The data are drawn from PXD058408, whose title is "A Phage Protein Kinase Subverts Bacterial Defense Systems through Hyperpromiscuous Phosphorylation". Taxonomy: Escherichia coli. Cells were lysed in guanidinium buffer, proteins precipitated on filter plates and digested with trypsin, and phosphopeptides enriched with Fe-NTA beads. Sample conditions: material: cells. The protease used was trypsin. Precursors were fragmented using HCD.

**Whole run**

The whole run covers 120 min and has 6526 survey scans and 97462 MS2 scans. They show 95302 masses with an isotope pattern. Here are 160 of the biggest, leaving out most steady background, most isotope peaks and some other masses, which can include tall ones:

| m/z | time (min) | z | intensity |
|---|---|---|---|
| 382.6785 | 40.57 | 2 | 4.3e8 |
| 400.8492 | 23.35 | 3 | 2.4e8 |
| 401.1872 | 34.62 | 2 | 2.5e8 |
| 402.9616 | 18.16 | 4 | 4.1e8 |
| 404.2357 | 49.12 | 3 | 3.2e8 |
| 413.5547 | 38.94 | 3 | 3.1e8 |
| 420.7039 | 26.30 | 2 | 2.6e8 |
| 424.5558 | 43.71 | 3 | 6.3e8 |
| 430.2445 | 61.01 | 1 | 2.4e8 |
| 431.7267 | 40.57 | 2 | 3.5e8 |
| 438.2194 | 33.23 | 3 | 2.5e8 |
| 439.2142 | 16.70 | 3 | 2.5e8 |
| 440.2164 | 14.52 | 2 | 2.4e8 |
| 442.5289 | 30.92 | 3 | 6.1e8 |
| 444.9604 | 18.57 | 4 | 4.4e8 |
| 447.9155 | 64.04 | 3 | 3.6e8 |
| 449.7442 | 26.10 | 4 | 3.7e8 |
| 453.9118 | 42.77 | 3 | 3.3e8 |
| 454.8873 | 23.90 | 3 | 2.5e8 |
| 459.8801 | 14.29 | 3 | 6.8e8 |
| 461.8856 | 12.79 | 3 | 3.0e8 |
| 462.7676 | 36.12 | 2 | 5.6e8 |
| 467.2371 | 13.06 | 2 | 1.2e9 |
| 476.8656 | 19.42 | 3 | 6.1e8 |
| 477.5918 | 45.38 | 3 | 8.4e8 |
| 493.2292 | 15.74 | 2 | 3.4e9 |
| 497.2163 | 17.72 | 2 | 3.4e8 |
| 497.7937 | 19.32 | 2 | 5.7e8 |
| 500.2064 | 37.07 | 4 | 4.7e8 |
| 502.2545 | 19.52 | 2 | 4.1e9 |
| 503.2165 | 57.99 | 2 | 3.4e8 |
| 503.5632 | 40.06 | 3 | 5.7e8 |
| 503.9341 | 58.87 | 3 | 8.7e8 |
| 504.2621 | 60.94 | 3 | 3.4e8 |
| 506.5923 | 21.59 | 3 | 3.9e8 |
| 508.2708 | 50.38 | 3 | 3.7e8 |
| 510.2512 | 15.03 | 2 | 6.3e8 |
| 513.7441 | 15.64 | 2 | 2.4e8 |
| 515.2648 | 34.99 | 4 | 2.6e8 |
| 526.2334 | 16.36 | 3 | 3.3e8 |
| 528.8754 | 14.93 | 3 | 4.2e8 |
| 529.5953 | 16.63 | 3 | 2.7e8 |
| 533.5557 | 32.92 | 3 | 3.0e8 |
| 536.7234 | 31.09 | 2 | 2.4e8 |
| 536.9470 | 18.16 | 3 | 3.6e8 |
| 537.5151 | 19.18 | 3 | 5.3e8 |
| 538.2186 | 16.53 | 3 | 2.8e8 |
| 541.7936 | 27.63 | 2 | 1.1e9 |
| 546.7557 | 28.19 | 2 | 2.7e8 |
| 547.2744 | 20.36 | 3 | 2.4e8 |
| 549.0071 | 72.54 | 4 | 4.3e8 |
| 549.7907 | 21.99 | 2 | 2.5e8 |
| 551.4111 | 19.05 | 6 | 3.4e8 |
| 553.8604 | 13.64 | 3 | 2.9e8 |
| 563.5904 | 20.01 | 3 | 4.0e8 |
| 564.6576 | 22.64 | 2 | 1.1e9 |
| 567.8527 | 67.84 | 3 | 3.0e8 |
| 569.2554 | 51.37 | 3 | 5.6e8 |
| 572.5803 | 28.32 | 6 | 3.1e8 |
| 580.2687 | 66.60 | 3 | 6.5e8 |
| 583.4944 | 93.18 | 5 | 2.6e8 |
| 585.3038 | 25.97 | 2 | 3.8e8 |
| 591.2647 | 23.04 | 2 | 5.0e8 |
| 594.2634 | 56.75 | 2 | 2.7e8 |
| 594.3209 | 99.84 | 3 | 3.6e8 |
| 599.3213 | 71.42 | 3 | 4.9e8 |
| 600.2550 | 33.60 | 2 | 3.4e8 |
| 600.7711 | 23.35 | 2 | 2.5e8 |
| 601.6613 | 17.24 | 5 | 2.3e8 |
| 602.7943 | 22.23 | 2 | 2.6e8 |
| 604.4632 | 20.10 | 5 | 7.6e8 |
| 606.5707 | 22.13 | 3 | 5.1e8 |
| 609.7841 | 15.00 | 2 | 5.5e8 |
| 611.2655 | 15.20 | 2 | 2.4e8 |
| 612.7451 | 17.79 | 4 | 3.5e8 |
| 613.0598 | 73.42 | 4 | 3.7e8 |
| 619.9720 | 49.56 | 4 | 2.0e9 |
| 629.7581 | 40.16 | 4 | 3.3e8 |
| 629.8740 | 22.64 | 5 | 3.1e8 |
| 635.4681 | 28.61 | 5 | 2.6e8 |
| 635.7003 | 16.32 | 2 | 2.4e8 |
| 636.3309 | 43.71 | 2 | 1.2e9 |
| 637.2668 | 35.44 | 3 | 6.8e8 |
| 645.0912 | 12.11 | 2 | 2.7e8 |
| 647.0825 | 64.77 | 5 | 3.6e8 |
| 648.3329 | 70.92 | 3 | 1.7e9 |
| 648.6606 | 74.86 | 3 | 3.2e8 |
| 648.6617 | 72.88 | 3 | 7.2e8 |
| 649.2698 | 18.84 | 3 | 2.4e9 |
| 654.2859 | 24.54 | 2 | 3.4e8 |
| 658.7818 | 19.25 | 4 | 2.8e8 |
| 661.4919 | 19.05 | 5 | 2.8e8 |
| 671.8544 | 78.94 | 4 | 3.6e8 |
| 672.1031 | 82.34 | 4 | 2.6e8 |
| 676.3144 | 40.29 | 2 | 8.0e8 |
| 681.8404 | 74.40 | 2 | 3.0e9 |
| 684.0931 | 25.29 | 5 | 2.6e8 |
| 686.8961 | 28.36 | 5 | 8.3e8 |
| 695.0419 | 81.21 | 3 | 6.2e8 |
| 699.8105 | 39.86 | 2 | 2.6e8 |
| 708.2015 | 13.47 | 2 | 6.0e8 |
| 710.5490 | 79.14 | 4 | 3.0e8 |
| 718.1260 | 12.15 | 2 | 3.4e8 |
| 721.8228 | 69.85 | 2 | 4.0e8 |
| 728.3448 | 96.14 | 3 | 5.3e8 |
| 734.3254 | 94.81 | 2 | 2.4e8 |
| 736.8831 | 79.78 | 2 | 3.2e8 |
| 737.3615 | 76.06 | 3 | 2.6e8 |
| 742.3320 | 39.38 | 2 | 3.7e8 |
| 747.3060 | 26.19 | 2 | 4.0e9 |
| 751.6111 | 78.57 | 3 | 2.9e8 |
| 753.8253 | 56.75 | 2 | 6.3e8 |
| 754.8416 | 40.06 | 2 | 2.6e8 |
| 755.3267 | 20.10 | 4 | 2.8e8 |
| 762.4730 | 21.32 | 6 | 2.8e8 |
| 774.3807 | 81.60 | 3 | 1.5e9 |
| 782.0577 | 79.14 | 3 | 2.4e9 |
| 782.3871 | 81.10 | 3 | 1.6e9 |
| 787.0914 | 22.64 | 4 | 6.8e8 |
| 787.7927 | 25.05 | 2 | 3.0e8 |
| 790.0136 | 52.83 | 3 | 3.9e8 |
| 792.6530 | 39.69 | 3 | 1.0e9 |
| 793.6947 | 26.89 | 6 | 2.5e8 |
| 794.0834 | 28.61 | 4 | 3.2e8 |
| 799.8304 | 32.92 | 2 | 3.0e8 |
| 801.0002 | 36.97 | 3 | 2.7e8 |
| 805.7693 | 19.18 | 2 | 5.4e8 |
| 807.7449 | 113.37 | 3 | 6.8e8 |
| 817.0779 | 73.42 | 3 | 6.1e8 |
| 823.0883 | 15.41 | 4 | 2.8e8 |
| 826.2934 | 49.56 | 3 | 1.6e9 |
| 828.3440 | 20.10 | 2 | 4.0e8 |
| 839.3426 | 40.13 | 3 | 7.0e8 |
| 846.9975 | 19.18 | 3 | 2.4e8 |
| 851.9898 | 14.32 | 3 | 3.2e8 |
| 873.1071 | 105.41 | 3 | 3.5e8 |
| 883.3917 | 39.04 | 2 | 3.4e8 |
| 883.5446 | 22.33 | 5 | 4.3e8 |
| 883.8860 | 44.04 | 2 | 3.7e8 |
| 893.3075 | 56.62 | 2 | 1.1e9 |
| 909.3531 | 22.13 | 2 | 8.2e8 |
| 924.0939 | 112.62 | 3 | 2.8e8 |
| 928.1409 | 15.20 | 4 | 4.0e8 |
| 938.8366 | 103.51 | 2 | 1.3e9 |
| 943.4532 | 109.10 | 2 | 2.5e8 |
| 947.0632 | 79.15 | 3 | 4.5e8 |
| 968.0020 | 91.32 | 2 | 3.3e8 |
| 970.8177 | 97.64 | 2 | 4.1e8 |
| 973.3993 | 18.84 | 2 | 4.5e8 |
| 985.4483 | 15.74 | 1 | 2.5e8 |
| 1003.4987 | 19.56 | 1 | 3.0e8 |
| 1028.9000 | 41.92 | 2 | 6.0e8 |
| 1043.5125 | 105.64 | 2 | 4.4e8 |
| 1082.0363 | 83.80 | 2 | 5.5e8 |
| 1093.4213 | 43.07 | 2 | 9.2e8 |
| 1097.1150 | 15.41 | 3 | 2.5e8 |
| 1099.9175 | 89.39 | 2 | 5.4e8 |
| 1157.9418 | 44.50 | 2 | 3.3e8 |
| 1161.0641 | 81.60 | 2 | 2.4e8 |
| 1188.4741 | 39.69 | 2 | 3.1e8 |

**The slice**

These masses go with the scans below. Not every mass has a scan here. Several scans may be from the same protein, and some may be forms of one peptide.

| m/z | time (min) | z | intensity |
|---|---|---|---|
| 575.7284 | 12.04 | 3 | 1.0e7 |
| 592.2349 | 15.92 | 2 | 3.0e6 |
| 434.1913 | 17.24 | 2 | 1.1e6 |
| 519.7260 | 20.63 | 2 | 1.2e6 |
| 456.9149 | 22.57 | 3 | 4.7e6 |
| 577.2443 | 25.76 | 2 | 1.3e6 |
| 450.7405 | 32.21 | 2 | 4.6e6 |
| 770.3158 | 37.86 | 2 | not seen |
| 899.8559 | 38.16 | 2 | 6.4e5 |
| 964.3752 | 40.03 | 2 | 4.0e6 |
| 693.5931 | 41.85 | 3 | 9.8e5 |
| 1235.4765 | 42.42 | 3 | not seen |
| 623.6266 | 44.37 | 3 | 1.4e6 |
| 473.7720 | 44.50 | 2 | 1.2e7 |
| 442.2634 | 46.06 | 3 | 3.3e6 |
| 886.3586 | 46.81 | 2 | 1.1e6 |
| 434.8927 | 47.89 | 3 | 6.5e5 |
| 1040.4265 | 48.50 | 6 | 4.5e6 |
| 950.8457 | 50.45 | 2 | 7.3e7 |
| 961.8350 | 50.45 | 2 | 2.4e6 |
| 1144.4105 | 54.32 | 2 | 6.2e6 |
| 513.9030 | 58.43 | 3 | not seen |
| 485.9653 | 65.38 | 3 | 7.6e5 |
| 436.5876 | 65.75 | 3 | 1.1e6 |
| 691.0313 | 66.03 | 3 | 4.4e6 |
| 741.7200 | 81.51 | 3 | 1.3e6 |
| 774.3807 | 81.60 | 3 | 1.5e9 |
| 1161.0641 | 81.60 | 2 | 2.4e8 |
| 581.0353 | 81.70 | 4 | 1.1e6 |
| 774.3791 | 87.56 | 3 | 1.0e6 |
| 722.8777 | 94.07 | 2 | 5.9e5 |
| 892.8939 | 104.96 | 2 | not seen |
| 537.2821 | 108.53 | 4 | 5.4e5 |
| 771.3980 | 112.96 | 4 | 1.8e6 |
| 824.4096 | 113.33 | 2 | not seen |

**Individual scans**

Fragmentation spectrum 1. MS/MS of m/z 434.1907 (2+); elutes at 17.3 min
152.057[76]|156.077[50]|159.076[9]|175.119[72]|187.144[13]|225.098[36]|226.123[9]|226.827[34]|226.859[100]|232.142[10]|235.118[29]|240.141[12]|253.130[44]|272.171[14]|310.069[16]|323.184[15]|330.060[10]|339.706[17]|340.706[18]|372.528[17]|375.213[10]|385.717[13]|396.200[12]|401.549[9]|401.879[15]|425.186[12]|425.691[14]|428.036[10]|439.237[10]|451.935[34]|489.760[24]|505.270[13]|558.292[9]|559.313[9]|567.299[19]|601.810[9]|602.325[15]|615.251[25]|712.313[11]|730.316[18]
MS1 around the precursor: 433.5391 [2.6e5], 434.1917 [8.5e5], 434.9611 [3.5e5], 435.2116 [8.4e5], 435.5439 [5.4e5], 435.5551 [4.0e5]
Candidate: HSFNEPH - 95%
Ion assignments: 156.08: y1 | 225.10: b2 | 235.12: y2-H2O | 253.13: y2 | 425.19: parent-H2O 2+ | 615.25: b5 | 712.31: b6 | 730.32: y6

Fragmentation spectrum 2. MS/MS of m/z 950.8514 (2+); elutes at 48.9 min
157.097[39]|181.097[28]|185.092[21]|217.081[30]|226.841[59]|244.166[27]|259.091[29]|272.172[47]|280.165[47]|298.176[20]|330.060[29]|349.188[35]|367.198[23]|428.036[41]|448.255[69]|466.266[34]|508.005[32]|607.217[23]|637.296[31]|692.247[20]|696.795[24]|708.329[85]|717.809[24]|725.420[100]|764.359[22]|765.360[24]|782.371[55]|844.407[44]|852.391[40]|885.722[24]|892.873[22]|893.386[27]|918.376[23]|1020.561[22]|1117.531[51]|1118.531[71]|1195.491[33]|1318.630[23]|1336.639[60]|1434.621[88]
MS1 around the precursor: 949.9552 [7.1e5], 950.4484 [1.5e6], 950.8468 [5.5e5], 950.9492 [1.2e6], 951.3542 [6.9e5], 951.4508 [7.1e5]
Candidate: DDFANETADDAEAGDSEE - 60%
Ion assignments: 259.09: y2-H2O | 607.22: y6 | 692.25: b6

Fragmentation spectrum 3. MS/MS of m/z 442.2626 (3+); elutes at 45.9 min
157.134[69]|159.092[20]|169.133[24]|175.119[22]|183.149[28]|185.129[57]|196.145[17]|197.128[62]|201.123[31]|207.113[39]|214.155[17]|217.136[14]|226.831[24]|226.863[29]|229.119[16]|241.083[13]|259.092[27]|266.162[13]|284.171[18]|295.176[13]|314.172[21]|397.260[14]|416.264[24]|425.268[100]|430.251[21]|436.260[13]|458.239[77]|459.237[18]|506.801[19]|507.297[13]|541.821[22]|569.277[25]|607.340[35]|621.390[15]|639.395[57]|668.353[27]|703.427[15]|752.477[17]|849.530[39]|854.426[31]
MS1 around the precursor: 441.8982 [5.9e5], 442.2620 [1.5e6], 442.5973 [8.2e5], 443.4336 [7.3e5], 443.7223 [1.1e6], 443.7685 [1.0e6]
Candidate: QLAYPINKLHK - 99%
Ion assignments: 214.16: a2 | 266.16: y2-H2O | 284.17: y2 | 295.18: b3-H2O | 397.26: y3 | 425.27: y7 2+ | 436.26: parent-H2O 3+ | 458.24: b4-H2O | 506.80: y8 2+ | 639.40: y5 | 703.43: internal-PINKLH | 752.48: y6 | 849.53: y7

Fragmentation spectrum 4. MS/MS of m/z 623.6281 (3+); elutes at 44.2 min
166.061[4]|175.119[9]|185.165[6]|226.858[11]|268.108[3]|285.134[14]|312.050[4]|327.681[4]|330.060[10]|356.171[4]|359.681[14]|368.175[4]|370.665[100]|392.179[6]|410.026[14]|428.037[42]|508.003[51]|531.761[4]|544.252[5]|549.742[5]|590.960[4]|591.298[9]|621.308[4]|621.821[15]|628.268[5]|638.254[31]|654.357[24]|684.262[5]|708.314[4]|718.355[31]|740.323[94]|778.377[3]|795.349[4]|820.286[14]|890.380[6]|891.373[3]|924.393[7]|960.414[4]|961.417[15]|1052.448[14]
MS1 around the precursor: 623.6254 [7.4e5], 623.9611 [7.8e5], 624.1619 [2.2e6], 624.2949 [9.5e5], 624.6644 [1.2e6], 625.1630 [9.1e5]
Candidate: MVHPDQSEQVPGM[Oxidation]IER - 90%
Ion assignments: 175.12: y1 | 327.68: y6-CH4SO 2+ | 359.68: y6 2+ | 368.18: b3 | 621.31: y5 | 654.36: y6-CH4SO | 708.31: b6 | 718.36: y6 | 795.35: b7 | 924.39: b8 | 1052.45: b9

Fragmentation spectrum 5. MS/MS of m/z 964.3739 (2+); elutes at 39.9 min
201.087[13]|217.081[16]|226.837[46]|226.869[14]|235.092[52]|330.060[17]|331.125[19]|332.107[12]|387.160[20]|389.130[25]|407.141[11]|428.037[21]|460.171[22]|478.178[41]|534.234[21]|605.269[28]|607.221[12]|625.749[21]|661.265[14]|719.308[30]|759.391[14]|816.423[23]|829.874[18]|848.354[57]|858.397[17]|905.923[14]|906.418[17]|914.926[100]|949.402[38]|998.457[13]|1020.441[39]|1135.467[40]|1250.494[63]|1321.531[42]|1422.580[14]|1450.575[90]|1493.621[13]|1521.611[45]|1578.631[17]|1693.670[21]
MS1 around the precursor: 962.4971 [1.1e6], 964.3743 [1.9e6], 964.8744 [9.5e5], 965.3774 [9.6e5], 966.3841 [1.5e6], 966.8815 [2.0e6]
Candidate: RDDFANETADDAEAGDSE - 99%
Ion assignments: 201.09: internal-AE | 217.08: y2-H2O | 235.09: y2 | 331.13: internal-AGDS | 332.11: y3-H2O | 387.16: b3 | 389.13: y4-H2O | 407.14: y4 | 460.17: y5-H2O | 478.18: y5 | 534.23: b4 | 605.27: b5 | 607.22: y6 | 625.75: b11 2+ | 661.27: b12 2+ | 719.31: b6 | 848.35: b7 | 949.40: b8 | 1020.44: b9 | 1135.47: b10 | 1250.49: b11 | 1321.53: b12 | 1422.58: a13 | 1450.58: b13 | 1493.62: a14 | 1521.61: b14 | 1578.63: b15 | 1693.67: b16

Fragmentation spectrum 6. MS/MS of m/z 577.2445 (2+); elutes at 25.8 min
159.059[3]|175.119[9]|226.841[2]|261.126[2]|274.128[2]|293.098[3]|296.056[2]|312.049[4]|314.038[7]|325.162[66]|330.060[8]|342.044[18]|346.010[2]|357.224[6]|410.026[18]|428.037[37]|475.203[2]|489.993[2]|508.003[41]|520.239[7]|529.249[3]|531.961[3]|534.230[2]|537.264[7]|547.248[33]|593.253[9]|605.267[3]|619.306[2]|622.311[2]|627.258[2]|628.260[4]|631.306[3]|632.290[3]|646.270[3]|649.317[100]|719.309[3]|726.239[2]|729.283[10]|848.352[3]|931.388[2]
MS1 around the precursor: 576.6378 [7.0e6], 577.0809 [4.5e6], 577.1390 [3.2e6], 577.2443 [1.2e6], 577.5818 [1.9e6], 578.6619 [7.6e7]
Against scan 5, this peptide measures about 774.26 Da lighter. Shared peaks include scan 5's b4, b5, b6 and b7.
Candidate: RDDFANETAD - 85%
Ion assignments: 475.20: b8 2+ | 534.23: b4 | 605.27: b5 | 719.31: b6 | 848.35: b7 | 931.39: b8-H2O

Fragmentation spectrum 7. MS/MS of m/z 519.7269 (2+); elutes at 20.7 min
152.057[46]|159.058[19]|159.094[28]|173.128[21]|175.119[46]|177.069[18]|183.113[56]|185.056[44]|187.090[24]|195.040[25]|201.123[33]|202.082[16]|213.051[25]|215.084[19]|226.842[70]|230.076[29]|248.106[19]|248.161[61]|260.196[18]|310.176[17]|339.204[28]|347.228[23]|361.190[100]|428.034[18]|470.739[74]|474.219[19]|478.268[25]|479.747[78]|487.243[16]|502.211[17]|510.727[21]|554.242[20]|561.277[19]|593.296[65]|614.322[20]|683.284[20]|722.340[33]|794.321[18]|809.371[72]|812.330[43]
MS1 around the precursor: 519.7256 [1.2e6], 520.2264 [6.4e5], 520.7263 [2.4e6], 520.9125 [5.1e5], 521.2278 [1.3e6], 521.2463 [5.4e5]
Candidate: DNSEDMVTK - 99%
Ion assignments: 202.08: a2 | 213.05: b2-NH3 | 230.08: b2 | 248.16: y2 | 347.23: y3 | 478.27: y4 | 593.30: y5 | 722.34: y6 | 809.37: y7

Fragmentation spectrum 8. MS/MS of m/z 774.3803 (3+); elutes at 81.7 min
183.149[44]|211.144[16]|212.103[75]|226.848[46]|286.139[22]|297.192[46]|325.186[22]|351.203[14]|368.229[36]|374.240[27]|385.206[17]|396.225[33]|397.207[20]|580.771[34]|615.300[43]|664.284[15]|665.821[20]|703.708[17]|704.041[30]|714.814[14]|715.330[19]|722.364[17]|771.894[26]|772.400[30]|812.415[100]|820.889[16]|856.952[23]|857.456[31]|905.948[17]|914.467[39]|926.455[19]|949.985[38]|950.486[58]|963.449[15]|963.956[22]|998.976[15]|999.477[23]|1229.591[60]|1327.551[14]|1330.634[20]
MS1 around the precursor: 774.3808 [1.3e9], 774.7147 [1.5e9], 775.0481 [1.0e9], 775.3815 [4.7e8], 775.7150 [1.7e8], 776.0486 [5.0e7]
Candidate: GGPLADGIVITPS[Phospho]HNPPEDGGIK - 99%
Ion assignments: 183.15: internal-PL-CO | 211.14: internal-PL | 212.10: b3 | 286.14: internal-DGI | 297.19: a4 | 325.19: b4 | 368.23: a5 | 374.24: y4 | 385.21: internal-DGIV | 396.23: b5 | 397.21: internal-PLAD | 615.30: y12-H3PO4 2+ | 664.28: y12 2+ | 665.82: y13-H3PO4 2+ | 714.81: y13 2+ | 722.36: y14-H3PO4 2+ | 771.89: y15-H3PO4 2+ | 772.40: y15-H3PO4 2+ iso1 | 812.42: y8 | 820.89: y15 2+ | 856.95: y17-H3PO4 2+ | 857.46: y17-H3PO4 2+ iso1 | 905.95: y17 2+ | 914.47: y18-H3PO4 2+ | 926.46: y9 | 949.99: y19-H3PO4 2+ | 950.49: y19-H3PO4 2+ iso1 | 963.45: y18 2+ | 963.96: y18 2+ iso1 | 998.98: y19 2+ | 999.48: y19 2+ iso1 | 1229.59: y12-H3PO4 | 1327.55: y12 | 1330.63: y13-H3PO4

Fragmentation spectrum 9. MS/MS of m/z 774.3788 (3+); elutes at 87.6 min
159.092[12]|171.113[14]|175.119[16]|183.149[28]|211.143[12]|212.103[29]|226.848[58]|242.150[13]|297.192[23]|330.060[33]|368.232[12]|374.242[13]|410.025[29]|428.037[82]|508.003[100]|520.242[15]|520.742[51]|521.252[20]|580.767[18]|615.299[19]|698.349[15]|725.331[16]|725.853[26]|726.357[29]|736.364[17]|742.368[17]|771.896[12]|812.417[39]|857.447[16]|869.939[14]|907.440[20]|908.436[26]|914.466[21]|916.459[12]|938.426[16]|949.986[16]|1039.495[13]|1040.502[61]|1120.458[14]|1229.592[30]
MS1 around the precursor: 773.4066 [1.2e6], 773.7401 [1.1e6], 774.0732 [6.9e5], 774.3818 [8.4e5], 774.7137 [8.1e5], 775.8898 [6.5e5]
Same precursor as scan 8, but 6 min later. Shared peaks include scan 8's b3, y4 and y8.
Candidate: GGPLADGIVITPS[Phospho]HNPPEDGGIK - 85%
Ion assignments: 212.10: b3 | 374.24: y4 | 615.30: y12-H3PO4 2+ | 698.35: b14 2+ | 736.36: y21 3+ | 771.90: y15-H3PO4 2+ | 812.42: y8 | 908.44: y9-H2O | 914.47: y18-H3PO4 2+ | 949.99: y19-H3PO4 2+ | 1229.59: y12-H3PO4

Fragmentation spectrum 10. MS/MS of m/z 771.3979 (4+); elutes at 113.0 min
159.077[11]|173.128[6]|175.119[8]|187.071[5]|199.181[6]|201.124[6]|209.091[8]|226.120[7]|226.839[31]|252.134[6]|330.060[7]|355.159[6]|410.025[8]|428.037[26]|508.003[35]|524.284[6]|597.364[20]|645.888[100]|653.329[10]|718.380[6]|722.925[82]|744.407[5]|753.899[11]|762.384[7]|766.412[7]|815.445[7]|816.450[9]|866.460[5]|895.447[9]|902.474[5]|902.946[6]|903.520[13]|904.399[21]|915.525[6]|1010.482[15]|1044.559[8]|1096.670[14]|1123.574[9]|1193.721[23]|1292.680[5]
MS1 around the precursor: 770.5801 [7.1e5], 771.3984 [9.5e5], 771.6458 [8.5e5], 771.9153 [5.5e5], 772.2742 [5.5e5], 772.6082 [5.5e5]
Candidate: LHKAHYVLMNVEAPQEVIDELETTFR - 90%
Ion assignments: 175.12: y1 | 524.28: y4 | 653.33: y5 | 718.38: b12 2+ | 753.90: b13 2+ | 766.41: y6 | 866.46: b15 2+ | 895.45: y7 | 1010.48: y8 | 1123.57: y9

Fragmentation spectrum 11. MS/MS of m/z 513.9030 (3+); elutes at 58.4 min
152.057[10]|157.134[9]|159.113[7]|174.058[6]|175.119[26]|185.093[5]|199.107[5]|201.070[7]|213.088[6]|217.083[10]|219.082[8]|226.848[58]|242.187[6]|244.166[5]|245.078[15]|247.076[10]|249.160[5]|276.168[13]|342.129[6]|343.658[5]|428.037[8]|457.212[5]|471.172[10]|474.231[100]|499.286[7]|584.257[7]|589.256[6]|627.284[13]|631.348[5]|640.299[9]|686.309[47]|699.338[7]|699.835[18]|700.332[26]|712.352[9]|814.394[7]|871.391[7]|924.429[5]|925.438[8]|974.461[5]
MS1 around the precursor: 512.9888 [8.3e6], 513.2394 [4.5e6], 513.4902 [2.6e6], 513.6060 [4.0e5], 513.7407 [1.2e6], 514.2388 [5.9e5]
Candidate: IYC[Carbamidomethyl]ESFLGEEHR - 90%
Ion assignments: 175.12: y1 | 249.16: a2 | 627.28: y5 | 974.46: y8

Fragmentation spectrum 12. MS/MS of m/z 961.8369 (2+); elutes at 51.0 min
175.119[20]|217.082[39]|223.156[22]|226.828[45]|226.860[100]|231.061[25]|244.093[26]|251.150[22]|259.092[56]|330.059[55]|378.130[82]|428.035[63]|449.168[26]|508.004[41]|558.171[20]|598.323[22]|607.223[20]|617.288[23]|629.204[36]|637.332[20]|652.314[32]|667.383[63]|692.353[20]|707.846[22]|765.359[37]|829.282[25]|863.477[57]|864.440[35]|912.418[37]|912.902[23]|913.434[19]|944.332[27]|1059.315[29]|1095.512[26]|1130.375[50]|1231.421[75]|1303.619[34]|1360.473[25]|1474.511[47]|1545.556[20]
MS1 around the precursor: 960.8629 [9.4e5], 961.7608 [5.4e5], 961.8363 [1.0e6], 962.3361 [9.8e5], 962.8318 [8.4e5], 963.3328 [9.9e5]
Candidate: DDFANETADDAEAGDSEE, carrying a sodium ion in place of a proton (+21.982 Da) at an undetermined site - 90%
Ion assignments: 231.06: b2 | 244.09: internal-AGD | 259.09: y2-H2O | 378.13: b3 | 449.17: b4 | 607.22: y6 | 829.28: y8 | 1130.38: y11 | 1231.42: y12 | 1360.47: y13 | 1474.51: y14 | 1545.56: y15

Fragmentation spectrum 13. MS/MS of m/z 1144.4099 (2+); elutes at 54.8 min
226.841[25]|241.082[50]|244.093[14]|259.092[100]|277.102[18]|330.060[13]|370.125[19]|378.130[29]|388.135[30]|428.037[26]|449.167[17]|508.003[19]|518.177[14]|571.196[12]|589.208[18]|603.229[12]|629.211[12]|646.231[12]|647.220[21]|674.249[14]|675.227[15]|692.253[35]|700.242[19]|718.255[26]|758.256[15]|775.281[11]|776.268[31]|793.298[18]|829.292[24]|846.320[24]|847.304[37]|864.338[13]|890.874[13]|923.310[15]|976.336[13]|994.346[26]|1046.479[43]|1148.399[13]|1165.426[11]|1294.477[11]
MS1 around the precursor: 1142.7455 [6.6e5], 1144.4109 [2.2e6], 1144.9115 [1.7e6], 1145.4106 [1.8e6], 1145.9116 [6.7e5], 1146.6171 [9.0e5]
Candidate: DDFANETADDAEAGDSEEEEE - 90%
Ion assignments: 244.09: internal-NE | 259.09: y2-H2O | 277.10: y2 | 378.13: b3 | 388.14: y3-H2O | 449.17: b4 | 674.25: b6-H2O | 675.23: b6-NH3 | 692.25: b6 | 775.28: b7-H2O | 776.27: b7-NH3 | 793.30: b7 | 846.32: b8-H2O | 847.30: b8-NH3 | 864.34: b8 | 923.31: y8 | 976.34: y9-H2O | 994.35: y9 | 1148.40: b11-NH3 | 1165.43: b11 | 1294.48: b12

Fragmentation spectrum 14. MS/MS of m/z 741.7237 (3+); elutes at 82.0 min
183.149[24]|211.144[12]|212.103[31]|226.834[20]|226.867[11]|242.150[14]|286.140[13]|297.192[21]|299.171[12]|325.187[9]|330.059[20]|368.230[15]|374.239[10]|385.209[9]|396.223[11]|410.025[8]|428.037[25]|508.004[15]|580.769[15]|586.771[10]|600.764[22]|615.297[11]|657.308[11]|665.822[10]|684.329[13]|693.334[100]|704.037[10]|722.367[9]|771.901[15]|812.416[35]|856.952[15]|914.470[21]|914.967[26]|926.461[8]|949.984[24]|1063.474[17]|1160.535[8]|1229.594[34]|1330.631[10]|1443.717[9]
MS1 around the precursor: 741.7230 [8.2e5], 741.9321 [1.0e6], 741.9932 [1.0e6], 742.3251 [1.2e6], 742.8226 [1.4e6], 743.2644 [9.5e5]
Compared with scan 9, this peptide measures about 97.97 Da lighter. Recurring here: that scan's b3, y4 and y8.
Candidate: GGPLADGIVITPS[Dehydrated]HNPPEDGGIK - 85%
Ion assignments: 212.10: b3 | 286.14: internal-DGI | 297.19: a4 | 325.19: b4 | 368.23: a5 | 374.24: y4 | 385.21: internal-DGIV | 396.22: b5 | 615.30: y12 2+ | 657.31: y13-NH3 2+ | 665.82: y13 2+ | 722.37: y14 2+ | 771.90: y15 2+ | 812.42: y8 | 856.95: y17 2+ | 914.47: y18 2+ | 914.97: y18 2+ iso1 | 926.46: y9 | 949.98: y19 2+ | 1229.59: y12 | 1330.63: y13 | 1443.72: y14

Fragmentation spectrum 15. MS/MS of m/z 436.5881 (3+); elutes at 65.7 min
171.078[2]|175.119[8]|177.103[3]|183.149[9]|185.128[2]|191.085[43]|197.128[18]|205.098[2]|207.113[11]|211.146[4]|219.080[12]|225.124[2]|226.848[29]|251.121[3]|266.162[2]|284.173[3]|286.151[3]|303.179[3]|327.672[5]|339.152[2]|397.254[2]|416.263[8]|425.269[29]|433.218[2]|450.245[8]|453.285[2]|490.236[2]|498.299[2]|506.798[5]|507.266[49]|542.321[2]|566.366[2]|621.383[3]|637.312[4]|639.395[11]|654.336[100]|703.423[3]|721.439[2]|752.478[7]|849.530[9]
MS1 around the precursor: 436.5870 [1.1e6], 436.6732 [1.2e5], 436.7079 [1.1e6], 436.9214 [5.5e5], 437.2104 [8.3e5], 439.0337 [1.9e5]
Relative to scan 3, this peptide measures about 17.02 Da lighter. Recurring here: scan 3's y2, y3, y5, y6, y7, y7 2+ and y8 2+.
Candidate: [Gln->pyro-Glu]-QLAYPINKLHK - 99%
Ion assignments: 197.13: a2 | 207.11: b2-H2O | 225.12: b2 | 266.16: y2-H2O | 284.17: y2 | 397.25: y3 | 425.27: y7 2+ | 453.29: internal-PINK | 506.80: y8 2+ | 542.32: y9 2+ | 566.37: internal-PINKL | 639.40: y5 | 703.42: internal-PINKLH | 752.48: y6 | 849.53: y7

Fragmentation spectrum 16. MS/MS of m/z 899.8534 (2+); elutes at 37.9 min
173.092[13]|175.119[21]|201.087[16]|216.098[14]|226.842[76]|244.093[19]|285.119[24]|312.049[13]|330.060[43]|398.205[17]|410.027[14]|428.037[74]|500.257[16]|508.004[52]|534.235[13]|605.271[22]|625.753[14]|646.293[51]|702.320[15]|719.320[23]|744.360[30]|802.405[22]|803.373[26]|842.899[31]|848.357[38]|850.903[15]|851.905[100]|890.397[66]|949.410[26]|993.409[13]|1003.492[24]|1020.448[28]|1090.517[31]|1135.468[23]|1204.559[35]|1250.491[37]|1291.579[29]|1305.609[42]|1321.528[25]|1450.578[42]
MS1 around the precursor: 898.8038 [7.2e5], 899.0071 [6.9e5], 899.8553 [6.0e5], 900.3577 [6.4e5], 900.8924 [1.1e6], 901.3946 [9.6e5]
Compared with scan 5, the neutral mass is about 129.04 Da lighter. The peaks in common include scan 5's b7, b8, b9, b10, b11, b11 2+, b12 and b13.
Candidate: RDDFANETADDAEAGDS - 99%
Ion assignments: 244.09: internal-AGD | 534.24: b4 | 605.27: b5 | 625.75: b11 2+ | 719.32: b6 | 848.36: b7 | 949.41: b8 | 1020.45: b9 | 1135.47: b10 | 1250.49: b11 | 1321.53: b12 | 1450.58: b13

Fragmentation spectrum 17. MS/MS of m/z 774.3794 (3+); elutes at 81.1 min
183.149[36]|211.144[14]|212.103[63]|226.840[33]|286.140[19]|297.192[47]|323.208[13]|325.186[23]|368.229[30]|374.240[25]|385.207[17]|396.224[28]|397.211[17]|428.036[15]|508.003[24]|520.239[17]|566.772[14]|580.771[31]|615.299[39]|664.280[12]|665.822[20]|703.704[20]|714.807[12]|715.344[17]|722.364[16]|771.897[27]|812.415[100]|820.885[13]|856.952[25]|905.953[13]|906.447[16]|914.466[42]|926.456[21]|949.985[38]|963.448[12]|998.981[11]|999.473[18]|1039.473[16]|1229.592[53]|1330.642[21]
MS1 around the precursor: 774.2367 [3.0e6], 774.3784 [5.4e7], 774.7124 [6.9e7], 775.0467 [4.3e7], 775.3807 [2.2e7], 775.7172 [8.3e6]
The same precursor as scan 9, but 6 min earlier. Shared peaks include scan 9's b3, y4 and y8.
Candidate: GGPLADGIVITPS[Phospho]HNPPEDGGIK - 99%
Ion assignments: 183.15: internal-PL-CO | 211.14: internal-PL | 212.10: b3 | 286.14: internal-DGI | 297.19: a4 | 325.19: b4 | 368.23: a5 | 374.24: y4 | 385.21: internal-DGIV | 396.22: b5 | 566.77: y11-H3PO4 2+ | 615.30: y12-H3PO4 2+ | 664.28: y12 2+ | 665.82: y13-H3PO4 2+ | 714.81: y13 2+ | 722.36: y14-H3PO4 2+ | 771.90: y15-H3PO4 2+ | 812.42: y8 | 820.89: y15 2+ | 856.95: y17-H3PO4 2+ | 914.47: y18-H3PO4 2+ | 926.46: y9 | 949.99: y19-H3PO4 2+ | 963.45: y18 2+ | 998.98: y19 2+ | 1229.59: y12-H3PO4 | 1330.64: y13-H3PO4

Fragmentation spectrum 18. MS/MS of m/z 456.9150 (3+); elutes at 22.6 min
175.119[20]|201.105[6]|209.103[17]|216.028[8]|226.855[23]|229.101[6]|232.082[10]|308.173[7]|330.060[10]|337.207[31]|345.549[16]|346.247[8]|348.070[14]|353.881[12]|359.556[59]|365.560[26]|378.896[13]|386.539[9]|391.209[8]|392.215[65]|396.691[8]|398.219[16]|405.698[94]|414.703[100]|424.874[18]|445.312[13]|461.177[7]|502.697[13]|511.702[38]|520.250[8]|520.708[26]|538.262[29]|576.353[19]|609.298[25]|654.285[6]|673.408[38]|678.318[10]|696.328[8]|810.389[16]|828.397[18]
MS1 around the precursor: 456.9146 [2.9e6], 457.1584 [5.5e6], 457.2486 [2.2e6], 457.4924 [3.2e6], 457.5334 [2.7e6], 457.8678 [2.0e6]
Candidate: HAVTEASPMVKAK - 99%
Ion assignments: 209.10: b2 | 308.17: b3 | 337.21: y6 2+ | 346.25: y3 | 391.21: b4-H2O | 445.31: y4 | 520.25: b5-H2O | 538.26: b5 | 576.35: y5 | 609.30: b6 | 673.41: y6 | 678.32: b7-H2O | 696.33: b7

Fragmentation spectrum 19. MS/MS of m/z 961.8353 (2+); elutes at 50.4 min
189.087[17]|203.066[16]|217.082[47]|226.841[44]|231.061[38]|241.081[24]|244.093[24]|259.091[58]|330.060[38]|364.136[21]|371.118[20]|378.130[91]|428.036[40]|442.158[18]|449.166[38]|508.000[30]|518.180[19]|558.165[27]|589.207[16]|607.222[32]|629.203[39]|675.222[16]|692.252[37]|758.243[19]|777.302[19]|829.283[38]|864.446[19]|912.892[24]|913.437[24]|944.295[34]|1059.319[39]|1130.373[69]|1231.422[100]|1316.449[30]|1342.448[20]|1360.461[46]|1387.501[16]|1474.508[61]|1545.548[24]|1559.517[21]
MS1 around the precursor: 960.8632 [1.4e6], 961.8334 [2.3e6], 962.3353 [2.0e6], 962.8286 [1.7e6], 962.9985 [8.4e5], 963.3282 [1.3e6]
Candidate: unidentified

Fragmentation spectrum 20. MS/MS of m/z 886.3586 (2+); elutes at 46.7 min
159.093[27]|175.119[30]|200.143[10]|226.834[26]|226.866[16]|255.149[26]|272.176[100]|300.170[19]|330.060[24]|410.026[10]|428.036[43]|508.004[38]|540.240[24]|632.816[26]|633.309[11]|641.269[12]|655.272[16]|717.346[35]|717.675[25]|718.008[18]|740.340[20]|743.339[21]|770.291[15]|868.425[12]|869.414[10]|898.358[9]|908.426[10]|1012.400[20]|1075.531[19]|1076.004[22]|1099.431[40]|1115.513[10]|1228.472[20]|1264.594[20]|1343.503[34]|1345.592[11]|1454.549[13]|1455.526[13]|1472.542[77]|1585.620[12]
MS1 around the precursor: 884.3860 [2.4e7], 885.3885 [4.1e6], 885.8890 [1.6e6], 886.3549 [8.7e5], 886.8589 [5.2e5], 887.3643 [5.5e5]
Candidate: WIEDESNQDDSYDR - 99%
Ion assignments: 159.09: imm. W | 175.12: y1 | 272.18: a2 | 300.17: b2 | 540.24: y4 | 655.27: y5 | 770.29: y6 | 898.36: y7 | 1012.40: y8 | 1099.43: y9 | 1228.47: y10 | 1343.50: y11 | 1454.55: y12-H2O | 1455.53: y12-NH3 | 1472.54: y12 | 1585.62: y13

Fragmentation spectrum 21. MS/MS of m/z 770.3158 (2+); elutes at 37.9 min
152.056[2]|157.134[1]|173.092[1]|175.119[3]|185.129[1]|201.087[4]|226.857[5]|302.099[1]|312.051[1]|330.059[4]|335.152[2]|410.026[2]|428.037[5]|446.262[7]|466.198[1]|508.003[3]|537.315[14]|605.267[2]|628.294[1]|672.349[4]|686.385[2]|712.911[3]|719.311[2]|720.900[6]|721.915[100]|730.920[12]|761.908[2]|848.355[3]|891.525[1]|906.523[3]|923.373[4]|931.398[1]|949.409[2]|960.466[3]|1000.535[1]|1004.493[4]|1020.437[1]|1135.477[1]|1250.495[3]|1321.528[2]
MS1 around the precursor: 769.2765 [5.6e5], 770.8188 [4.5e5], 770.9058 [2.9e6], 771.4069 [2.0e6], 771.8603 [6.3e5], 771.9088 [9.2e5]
Compared with scan 16, the neutral mass is about 259.08 Da lighter. Shared peaks include that scan's b5, b6, b7, b8, b9, b10, b11 and b12.
Candidate: RDDFANETADDAEA - 90%
Ion assignments: 201.09: y2-H2O | 466.20: b8-H2O 2+ | 605.27: b5 | 719.31: b6 | 848.36: b7 | 931.40: b8-H2O | 949.41: b8 | 1020.44: b9 | 1135.48: b10 | 1250.50: b11 | 1321.53: b12

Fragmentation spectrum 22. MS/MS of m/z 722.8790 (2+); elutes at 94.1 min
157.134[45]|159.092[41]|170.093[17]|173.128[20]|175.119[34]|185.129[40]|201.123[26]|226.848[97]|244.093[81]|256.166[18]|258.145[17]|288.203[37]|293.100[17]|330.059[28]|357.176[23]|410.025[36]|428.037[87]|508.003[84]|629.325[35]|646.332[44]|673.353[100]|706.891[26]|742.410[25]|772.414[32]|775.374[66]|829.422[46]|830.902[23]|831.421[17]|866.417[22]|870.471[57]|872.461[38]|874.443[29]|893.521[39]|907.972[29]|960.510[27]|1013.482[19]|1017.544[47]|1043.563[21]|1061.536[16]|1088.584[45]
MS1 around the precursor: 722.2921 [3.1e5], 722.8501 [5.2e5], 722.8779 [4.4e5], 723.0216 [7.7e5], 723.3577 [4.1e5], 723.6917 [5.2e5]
Candidate: DQIAFGALPEDIR - 99%
Ion assignments: 175.12: y1 | 244.09: b2 | 288.20: y2 | 357.18: b3 | 629.33: y5 | 742.41: y6 | 870.47: y8 | 1017.54: y9

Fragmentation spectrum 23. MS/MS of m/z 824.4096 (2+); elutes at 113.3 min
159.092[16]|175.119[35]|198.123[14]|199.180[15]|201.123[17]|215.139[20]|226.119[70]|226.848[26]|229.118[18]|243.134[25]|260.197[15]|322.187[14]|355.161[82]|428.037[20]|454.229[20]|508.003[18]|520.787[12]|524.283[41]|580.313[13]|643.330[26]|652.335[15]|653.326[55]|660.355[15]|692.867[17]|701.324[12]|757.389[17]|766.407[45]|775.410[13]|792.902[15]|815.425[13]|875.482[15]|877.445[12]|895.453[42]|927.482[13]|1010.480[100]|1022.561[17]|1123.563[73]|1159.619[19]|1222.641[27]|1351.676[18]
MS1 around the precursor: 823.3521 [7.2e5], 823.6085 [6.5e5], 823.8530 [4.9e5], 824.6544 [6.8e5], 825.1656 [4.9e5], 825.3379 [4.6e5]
Against scan 10, the neutral mass is about 1434.76 Da lighter. Shared peaks include scan 10's y1, y4, y5, y6, y7, y8 and y9.
Candidate: APQEVIDELETTFR - 90%
Ion assignments: 175.12: y1 | 198.12: internal-PQ-CO | 201.12: internal-EV-CO | 215.14: internal-EL-CO | 226.12: internal-PQ | 229.12: internal-EV | 243.13: internal-EL | 322.19: y2 | 355.16: internal-PQE | 454.23: internal-PQEV | 524.28: y4 | 653.33: y5 | 766.41: y6 | 877.45: y7-H2O | 895.45: y7 | 1010.48: y8 | 1123.56: y9 | 1222.64: y10 | 1351.68: y11

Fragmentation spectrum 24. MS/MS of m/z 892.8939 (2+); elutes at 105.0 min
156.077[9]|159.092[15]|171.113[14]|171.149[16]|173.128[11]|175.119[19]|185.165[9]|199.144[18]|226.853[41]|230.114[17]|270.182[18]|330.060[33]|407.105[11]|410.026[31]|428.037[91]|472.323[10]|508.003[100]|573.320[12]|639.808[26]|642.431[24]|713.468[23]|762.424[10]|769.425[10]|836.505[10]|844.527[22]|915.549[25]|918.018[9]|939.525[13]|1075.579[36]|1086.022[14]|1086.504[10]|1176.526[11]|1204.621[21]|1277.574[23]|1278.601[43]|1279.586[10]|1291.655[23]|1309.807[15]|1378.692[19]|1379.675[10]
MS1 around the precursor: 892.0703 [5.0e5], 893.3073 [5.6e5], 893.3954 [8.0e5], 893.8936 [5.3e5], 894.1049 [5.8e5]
Candidate: MDC[Carbamidomethyl]SSEC[Carbamidomethyl]AMAGLLALR - 99%
Ion assignments: 175.12: y1 | 407.11: b3 | 472.32: y4 | 642.43: y6 | 713.47: y7 | 915.55: y9 | 1075.58: y10 | 1204.62: y11 | 1291.66: y12 | 1378.69: y13

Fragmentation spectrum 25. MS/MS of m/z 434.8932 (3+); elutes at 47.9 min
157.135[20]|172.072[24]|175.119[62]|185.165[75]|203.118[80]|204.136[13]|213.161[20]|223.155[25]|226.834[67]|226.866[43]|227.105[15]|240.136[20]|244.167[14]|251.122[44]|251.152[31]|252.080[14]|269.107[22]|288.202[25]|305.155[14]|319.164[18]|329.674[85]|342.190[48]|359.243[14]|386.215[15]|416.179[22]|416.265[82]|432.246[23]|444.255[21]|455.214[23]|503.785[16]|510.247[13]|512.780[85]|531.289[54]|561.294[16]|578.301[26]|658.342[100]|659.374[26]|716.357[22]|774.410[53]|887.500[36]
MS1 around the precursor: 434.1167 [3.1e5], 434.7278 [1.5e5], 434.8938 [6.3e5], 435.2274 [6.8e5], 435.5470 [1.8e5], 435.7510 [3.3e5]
Candidate: FMHLDKDGAIR - 99%
Ion assignments: 175.12: y1 | 251.12: a2 | 288.20: y2 | 342.19: y9 3+ | 359.24: y3 | 416.18: b3 | 416.27: y4 | 444.26: y8 2+ | 503.79: y9-H2O 2+ | 512.78: y9 2+ | 531.29: y5 | 578.30: y10 2+ | 659.37: y6 | 774.41: y7 | 887.50: y8

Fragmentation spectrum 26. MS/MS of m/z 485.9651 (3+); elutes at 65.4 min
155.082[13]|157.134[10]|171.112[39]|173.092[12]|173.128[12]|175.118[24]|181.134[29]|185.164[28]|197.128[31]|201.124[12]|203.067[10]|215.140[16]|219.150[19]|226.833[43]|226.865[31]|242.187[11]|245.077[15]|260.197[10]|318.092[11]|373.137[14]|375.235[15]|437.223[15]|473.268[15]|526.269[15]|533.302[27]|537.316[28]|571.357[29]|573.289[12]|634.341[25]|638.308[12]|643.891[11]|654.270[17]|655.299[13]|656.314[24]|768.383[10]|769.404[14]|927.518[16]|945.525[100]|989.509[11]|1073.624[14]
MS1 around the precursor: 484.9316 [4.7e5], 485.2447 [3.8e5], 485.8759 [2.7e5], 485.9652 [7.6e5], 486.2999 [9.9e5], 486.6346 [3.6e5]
Candidate: AVVIKPTLTGSLEK - 85%
Ion assignments: 171.11: b2 | 242.19: a3 | 473.27: y9 2+ | 533.30: y5 | 537.32: y10 2+ | 634.34: y6 | 927.52: y9-H2O | 945.53: y9 | 1073.62: y10

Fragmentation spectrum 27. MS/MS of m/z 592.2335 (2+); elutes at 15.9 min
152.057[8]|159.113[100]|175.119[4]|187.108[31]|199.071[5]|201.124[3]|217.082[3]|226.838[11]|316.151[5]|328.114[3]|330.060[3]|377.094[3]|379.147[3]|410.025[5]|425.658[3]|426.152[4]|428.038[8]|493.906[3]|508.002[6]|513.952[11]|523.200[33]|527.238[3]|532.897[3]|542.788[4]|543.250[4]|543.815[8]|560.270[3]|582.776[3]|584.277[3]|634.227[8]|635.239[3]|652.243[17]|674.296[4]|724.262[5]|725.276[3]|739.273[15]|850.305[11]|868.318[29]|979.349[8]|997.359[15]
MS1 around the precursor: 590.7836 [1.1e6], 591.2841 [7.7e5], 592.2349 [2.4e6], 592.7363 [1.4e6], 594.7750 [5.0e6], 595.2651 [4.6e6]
Candidate: SVESEPC[Glutathione]K - 40%
Ion assignments: 159.11: a2 | 187.11: b2 | 199.07: internal-ES-H2O | 217.08: internal-ES | 316.15: b3 | 425.66: y5-H2O 2+ | 426.15: y5-NH3 2+ | 652.24: y3 | 850.31: y5-H2O | 868.32: y5 | 979.35: y6-H2O | 997.36: y6

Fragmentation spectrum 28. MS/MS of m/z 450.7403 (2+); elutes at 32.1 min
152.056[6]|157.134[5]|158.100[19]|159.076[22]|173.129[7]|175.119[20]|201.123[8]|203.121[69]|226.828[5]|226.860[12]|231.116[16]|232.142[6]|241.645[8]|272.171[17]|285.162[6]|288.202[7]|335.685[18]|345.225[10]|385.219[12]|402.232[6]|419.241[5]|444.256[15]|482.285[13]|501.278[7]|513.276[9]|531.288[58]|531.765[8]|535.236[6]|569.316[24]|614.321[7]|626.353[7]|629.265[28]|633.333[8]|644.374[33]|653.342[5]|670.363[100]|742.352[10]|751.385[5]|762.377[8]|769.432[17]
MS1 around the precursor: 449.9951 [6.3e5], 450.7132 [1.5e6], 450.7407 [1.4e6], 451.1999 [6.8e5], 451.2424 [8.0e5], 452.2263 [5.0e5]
Candidate: unidentified

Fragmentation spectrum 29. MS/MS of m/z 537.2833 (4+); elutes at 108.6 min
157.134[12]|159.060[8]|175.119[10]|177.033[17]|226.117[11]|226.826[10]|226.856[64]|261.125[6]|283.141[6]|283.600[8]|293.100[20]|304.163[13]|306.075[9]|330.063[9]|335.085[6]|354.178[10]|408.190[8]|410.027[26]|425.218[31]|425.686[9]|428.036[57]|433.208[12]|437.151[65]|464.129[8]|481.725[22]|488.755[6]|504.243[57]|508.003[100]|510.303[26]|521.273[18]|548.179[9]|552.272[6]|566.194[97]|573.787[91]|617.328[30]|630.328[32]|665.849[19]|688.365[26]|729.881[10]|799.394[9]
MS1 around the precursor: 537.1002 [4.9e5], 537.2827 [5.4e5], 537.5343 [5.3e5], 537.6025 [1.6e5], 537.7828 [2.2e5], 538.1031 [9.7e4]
Candidate: HSFNEPHILAIAQAIAEER - 99%
Ion assignments: 175.12: y1 | 304.16: y2 | 433.21: y3 | 481.73: b8 2+ | 504.24: y4 | 573.79: b10 2+ | 617.33: y5 | 630.33: b11 2+ | 665.85: b12 2+ | 688.37: y6 | 729.88: b13 2+ | 799.39: y7-NH3

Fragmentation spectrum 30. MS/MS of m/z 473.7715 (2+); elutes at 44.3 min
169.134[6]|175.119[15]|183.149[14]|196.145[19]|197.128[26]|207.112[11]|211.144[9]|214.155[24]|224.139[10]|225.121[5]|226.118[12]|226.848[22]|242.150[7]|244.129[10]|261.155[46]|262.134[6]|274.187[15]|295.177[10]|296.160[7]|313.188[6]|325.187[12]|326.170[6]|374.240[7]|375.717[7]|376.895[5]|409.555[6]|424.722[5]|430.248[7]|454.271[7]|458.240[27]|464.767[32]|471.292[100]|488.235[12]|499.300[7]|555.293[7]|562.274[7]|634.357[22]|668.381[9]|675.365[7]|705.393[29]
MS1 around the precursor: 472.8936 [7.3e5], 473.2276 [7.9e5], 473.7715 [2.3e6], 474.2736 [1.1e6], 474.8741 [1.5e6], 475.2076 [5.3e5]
Against scan 3, the neutral mass is about 378.24 Da lighter. Moved by the same mass: scan 3's y5 to 261.16 (y2 here), y6 to 374.24 (y3 here), y7 to 471.29 (y4 here).
Candidate: QLAYPINK - 99%
Ion assignments: 183.15: internal-PI-CO | 211.14: internal-PI | 214.16: a2 | 224.14: b2-H2O | 225.12: b2-NH3 | 242.15: b2 | 244.13: y2-NH3 | 261.16: y2 | 295.18: b3-H2O | 296.16: b3-NH3 | 313.19: b3 | 325.19: internal-PIN | 374.24: y3 | 454.27: y4-NH3 | 458.24: b4-H2O | 464.77: parent-H2O 2+ | 471.29: y4 | 555.29: b5-H2O | 634.36: y5 | 668.38: b6-H2O | 705.39: y6

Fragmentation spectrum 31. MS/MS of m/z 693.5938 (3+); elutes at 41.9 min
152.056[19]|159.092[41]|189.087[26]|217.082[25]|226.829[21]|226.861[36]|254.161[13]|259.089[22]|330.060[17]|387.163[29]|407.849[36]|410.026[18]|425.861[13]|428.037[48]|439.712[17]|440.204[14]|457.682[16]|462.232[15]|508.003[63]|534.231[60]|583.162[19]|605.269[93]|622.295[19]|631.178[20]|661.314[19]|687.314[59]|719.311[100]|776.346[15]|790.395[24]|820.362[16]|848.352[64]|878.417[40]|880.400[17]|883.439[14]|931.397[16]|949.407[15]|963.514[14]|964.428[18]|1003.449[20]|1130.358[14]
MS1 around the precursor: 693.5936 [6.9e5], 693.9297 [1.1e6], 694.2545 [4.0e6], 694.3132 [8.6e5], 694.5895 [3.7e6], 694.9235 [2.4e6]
Candidate: RDDFANETADDAEAGDSEE with a sodium ion in place of a proton (+21.982 Da); the site is not settled - 40%
Ion assignments: 387.16: b3 | 534.23: b4 | 605.27: b5 | 719.31: b6 | 820.36: a7 | 848.35: b7 | 931.40: b8-H2O | 949.41: b8

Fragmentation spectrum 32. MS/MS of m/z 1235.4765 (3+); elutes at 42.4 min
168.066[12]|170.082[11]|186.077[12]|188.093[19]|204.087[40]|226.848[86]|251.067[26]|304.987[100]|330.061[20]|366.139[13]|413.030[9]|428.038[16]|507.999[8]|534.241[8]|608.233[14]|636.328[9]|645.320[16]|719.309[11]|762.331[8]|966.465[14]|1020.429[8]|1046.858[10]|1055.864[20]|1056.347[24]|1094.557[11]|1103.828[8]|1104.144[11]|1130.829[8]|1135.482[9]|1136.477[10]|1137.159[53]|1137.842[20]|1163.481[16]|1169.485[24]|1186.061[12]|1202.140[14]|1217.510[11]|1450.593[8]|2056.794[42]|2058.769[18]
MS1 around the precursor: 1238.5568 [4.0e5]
Candidate: unknown

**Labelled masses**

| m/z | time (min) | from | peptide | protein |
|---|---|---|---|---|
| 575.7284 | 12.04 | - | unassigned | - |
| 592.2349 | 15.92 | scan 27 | SVESEPC[Glutathione]K (only a guess) | yfcZ, if the peptide is right |
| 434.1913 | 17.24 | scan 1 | HSFNEPH | pgm |
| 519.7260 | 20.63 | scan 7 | DNSEDMVTK | - |
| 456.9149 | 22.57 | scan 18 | HAVTEASPMVKAK | rpsF |
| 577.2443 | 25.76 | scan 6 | RDDFANETAD | rpsF |
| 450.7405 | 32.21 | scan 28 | unassigned | - |
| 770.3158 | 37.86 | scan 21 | RDDFANETADDAEA | rpsF |
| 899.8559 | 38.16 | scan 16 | RDDFANETADDAEAGDS | rpsF |
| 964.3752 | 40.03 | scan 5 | RDDFANETADDAEAGDSE | rpsF |
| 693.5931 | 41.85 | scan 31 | RDDFANETADDAEAGDSEE and a sodium ion in place of a proton (+21.982 Da), position not fixed by the fragments (only a guess) | rpsF, if the peptide is right |
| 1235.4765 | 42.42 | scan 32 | unassigned | - |
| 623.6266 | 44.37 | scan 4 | MVHPDQSEQVPGM[Oxidation]IER | rpsF |
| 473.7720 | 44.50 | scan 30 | QLAYPINK | rpsF |
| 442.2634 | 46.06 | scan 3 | QLAYPINKLHK | rpsF |
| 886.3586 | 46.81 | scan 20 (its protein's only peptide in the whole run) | WIEDESNQDDSYDR | tilS (rests on one peptide) |
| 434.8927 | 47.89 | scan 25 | FMHLDKDGAIR | pgm |
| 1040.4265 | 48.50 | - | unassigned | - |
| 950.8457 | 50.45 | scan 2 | DDFANETADDAEAGDSEE (uncertain) | rpsF, if the peptide is right |
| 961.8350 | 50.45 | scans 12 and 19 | DDFANETADDAEAGDSEE + a sodium ion in place of a proton (+21.982 Da) (site open) | rpsF |
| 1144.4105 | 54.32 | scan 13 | DDFANETADDAEAGDSEEEEE | rpsF |
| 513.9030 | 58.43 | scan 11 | IYC[Carbamidomethyl]ESFLGEEHR | pgm |
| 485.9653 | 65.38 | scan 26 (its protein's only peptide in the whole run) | AVVIKPTLTGSLEK | menC (rests on one peptide) |
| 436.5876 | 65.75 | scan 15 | [Gln->pyro-Glu]-QLAYPINKLHK | rpsF |
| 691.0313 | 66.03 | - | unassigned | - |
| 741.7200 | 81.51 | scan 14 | GGPLADGIVITPS[Dehydrated]HNPPEDGGIK | pgm |
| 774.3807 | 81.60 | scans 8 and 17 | GGPLADGIVITPS[Phospho]HNPPEDGGIK | pgm |
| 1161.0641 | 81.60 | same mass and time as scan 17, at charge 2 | GGPLADGIVITPS[Phospho]HNPPEDGGIK | pgm |
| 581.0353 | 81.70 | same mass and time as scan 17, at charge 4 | GGPLADGIVITPS[Phospho]HNPPEDGGIK | pgm |
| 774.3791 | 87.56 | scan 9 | GGPLADGIVITPS[Phospho]HNPPEDGGIK | pgm |
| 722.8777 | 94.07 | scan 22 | DQIAFGALPEDIR | - |
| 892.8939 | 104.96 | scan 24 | MDC[Carbamidomethyl]SSEC[Carbamidomethyl]AMAGLLALR | pgm |
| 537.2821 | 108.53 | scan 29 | HSFNEPHILAIAQAIAEER | pgm |
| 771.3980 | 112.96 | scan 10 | LHKAHYVLMNVEAPQEVIDELETTFR | rpsF |
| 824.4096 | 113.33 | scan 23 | APQEVIDELETTFR | rpsF |

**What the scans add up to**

- Scans 1, 8, 9, 11, 14, 17, 24, 25 and 29: 6 peptides of Phosphoglucomutase (pgm, P36938). These scans cover residues 54-72, 134-156, 268-294 and 517-528 of its 546 residues.
- Scans 3, 4, 5, 6, 10, 12, 13, 15, 16, 18, 21, 23 and 30: 12 peptides of Small ribosomal subunit protein bS6 (rpsF, P02358). These scans cover residues 9-24, 46-79, 94-106 and 113-134 of its 135 residues. Scans 2 and 31 may belong here too.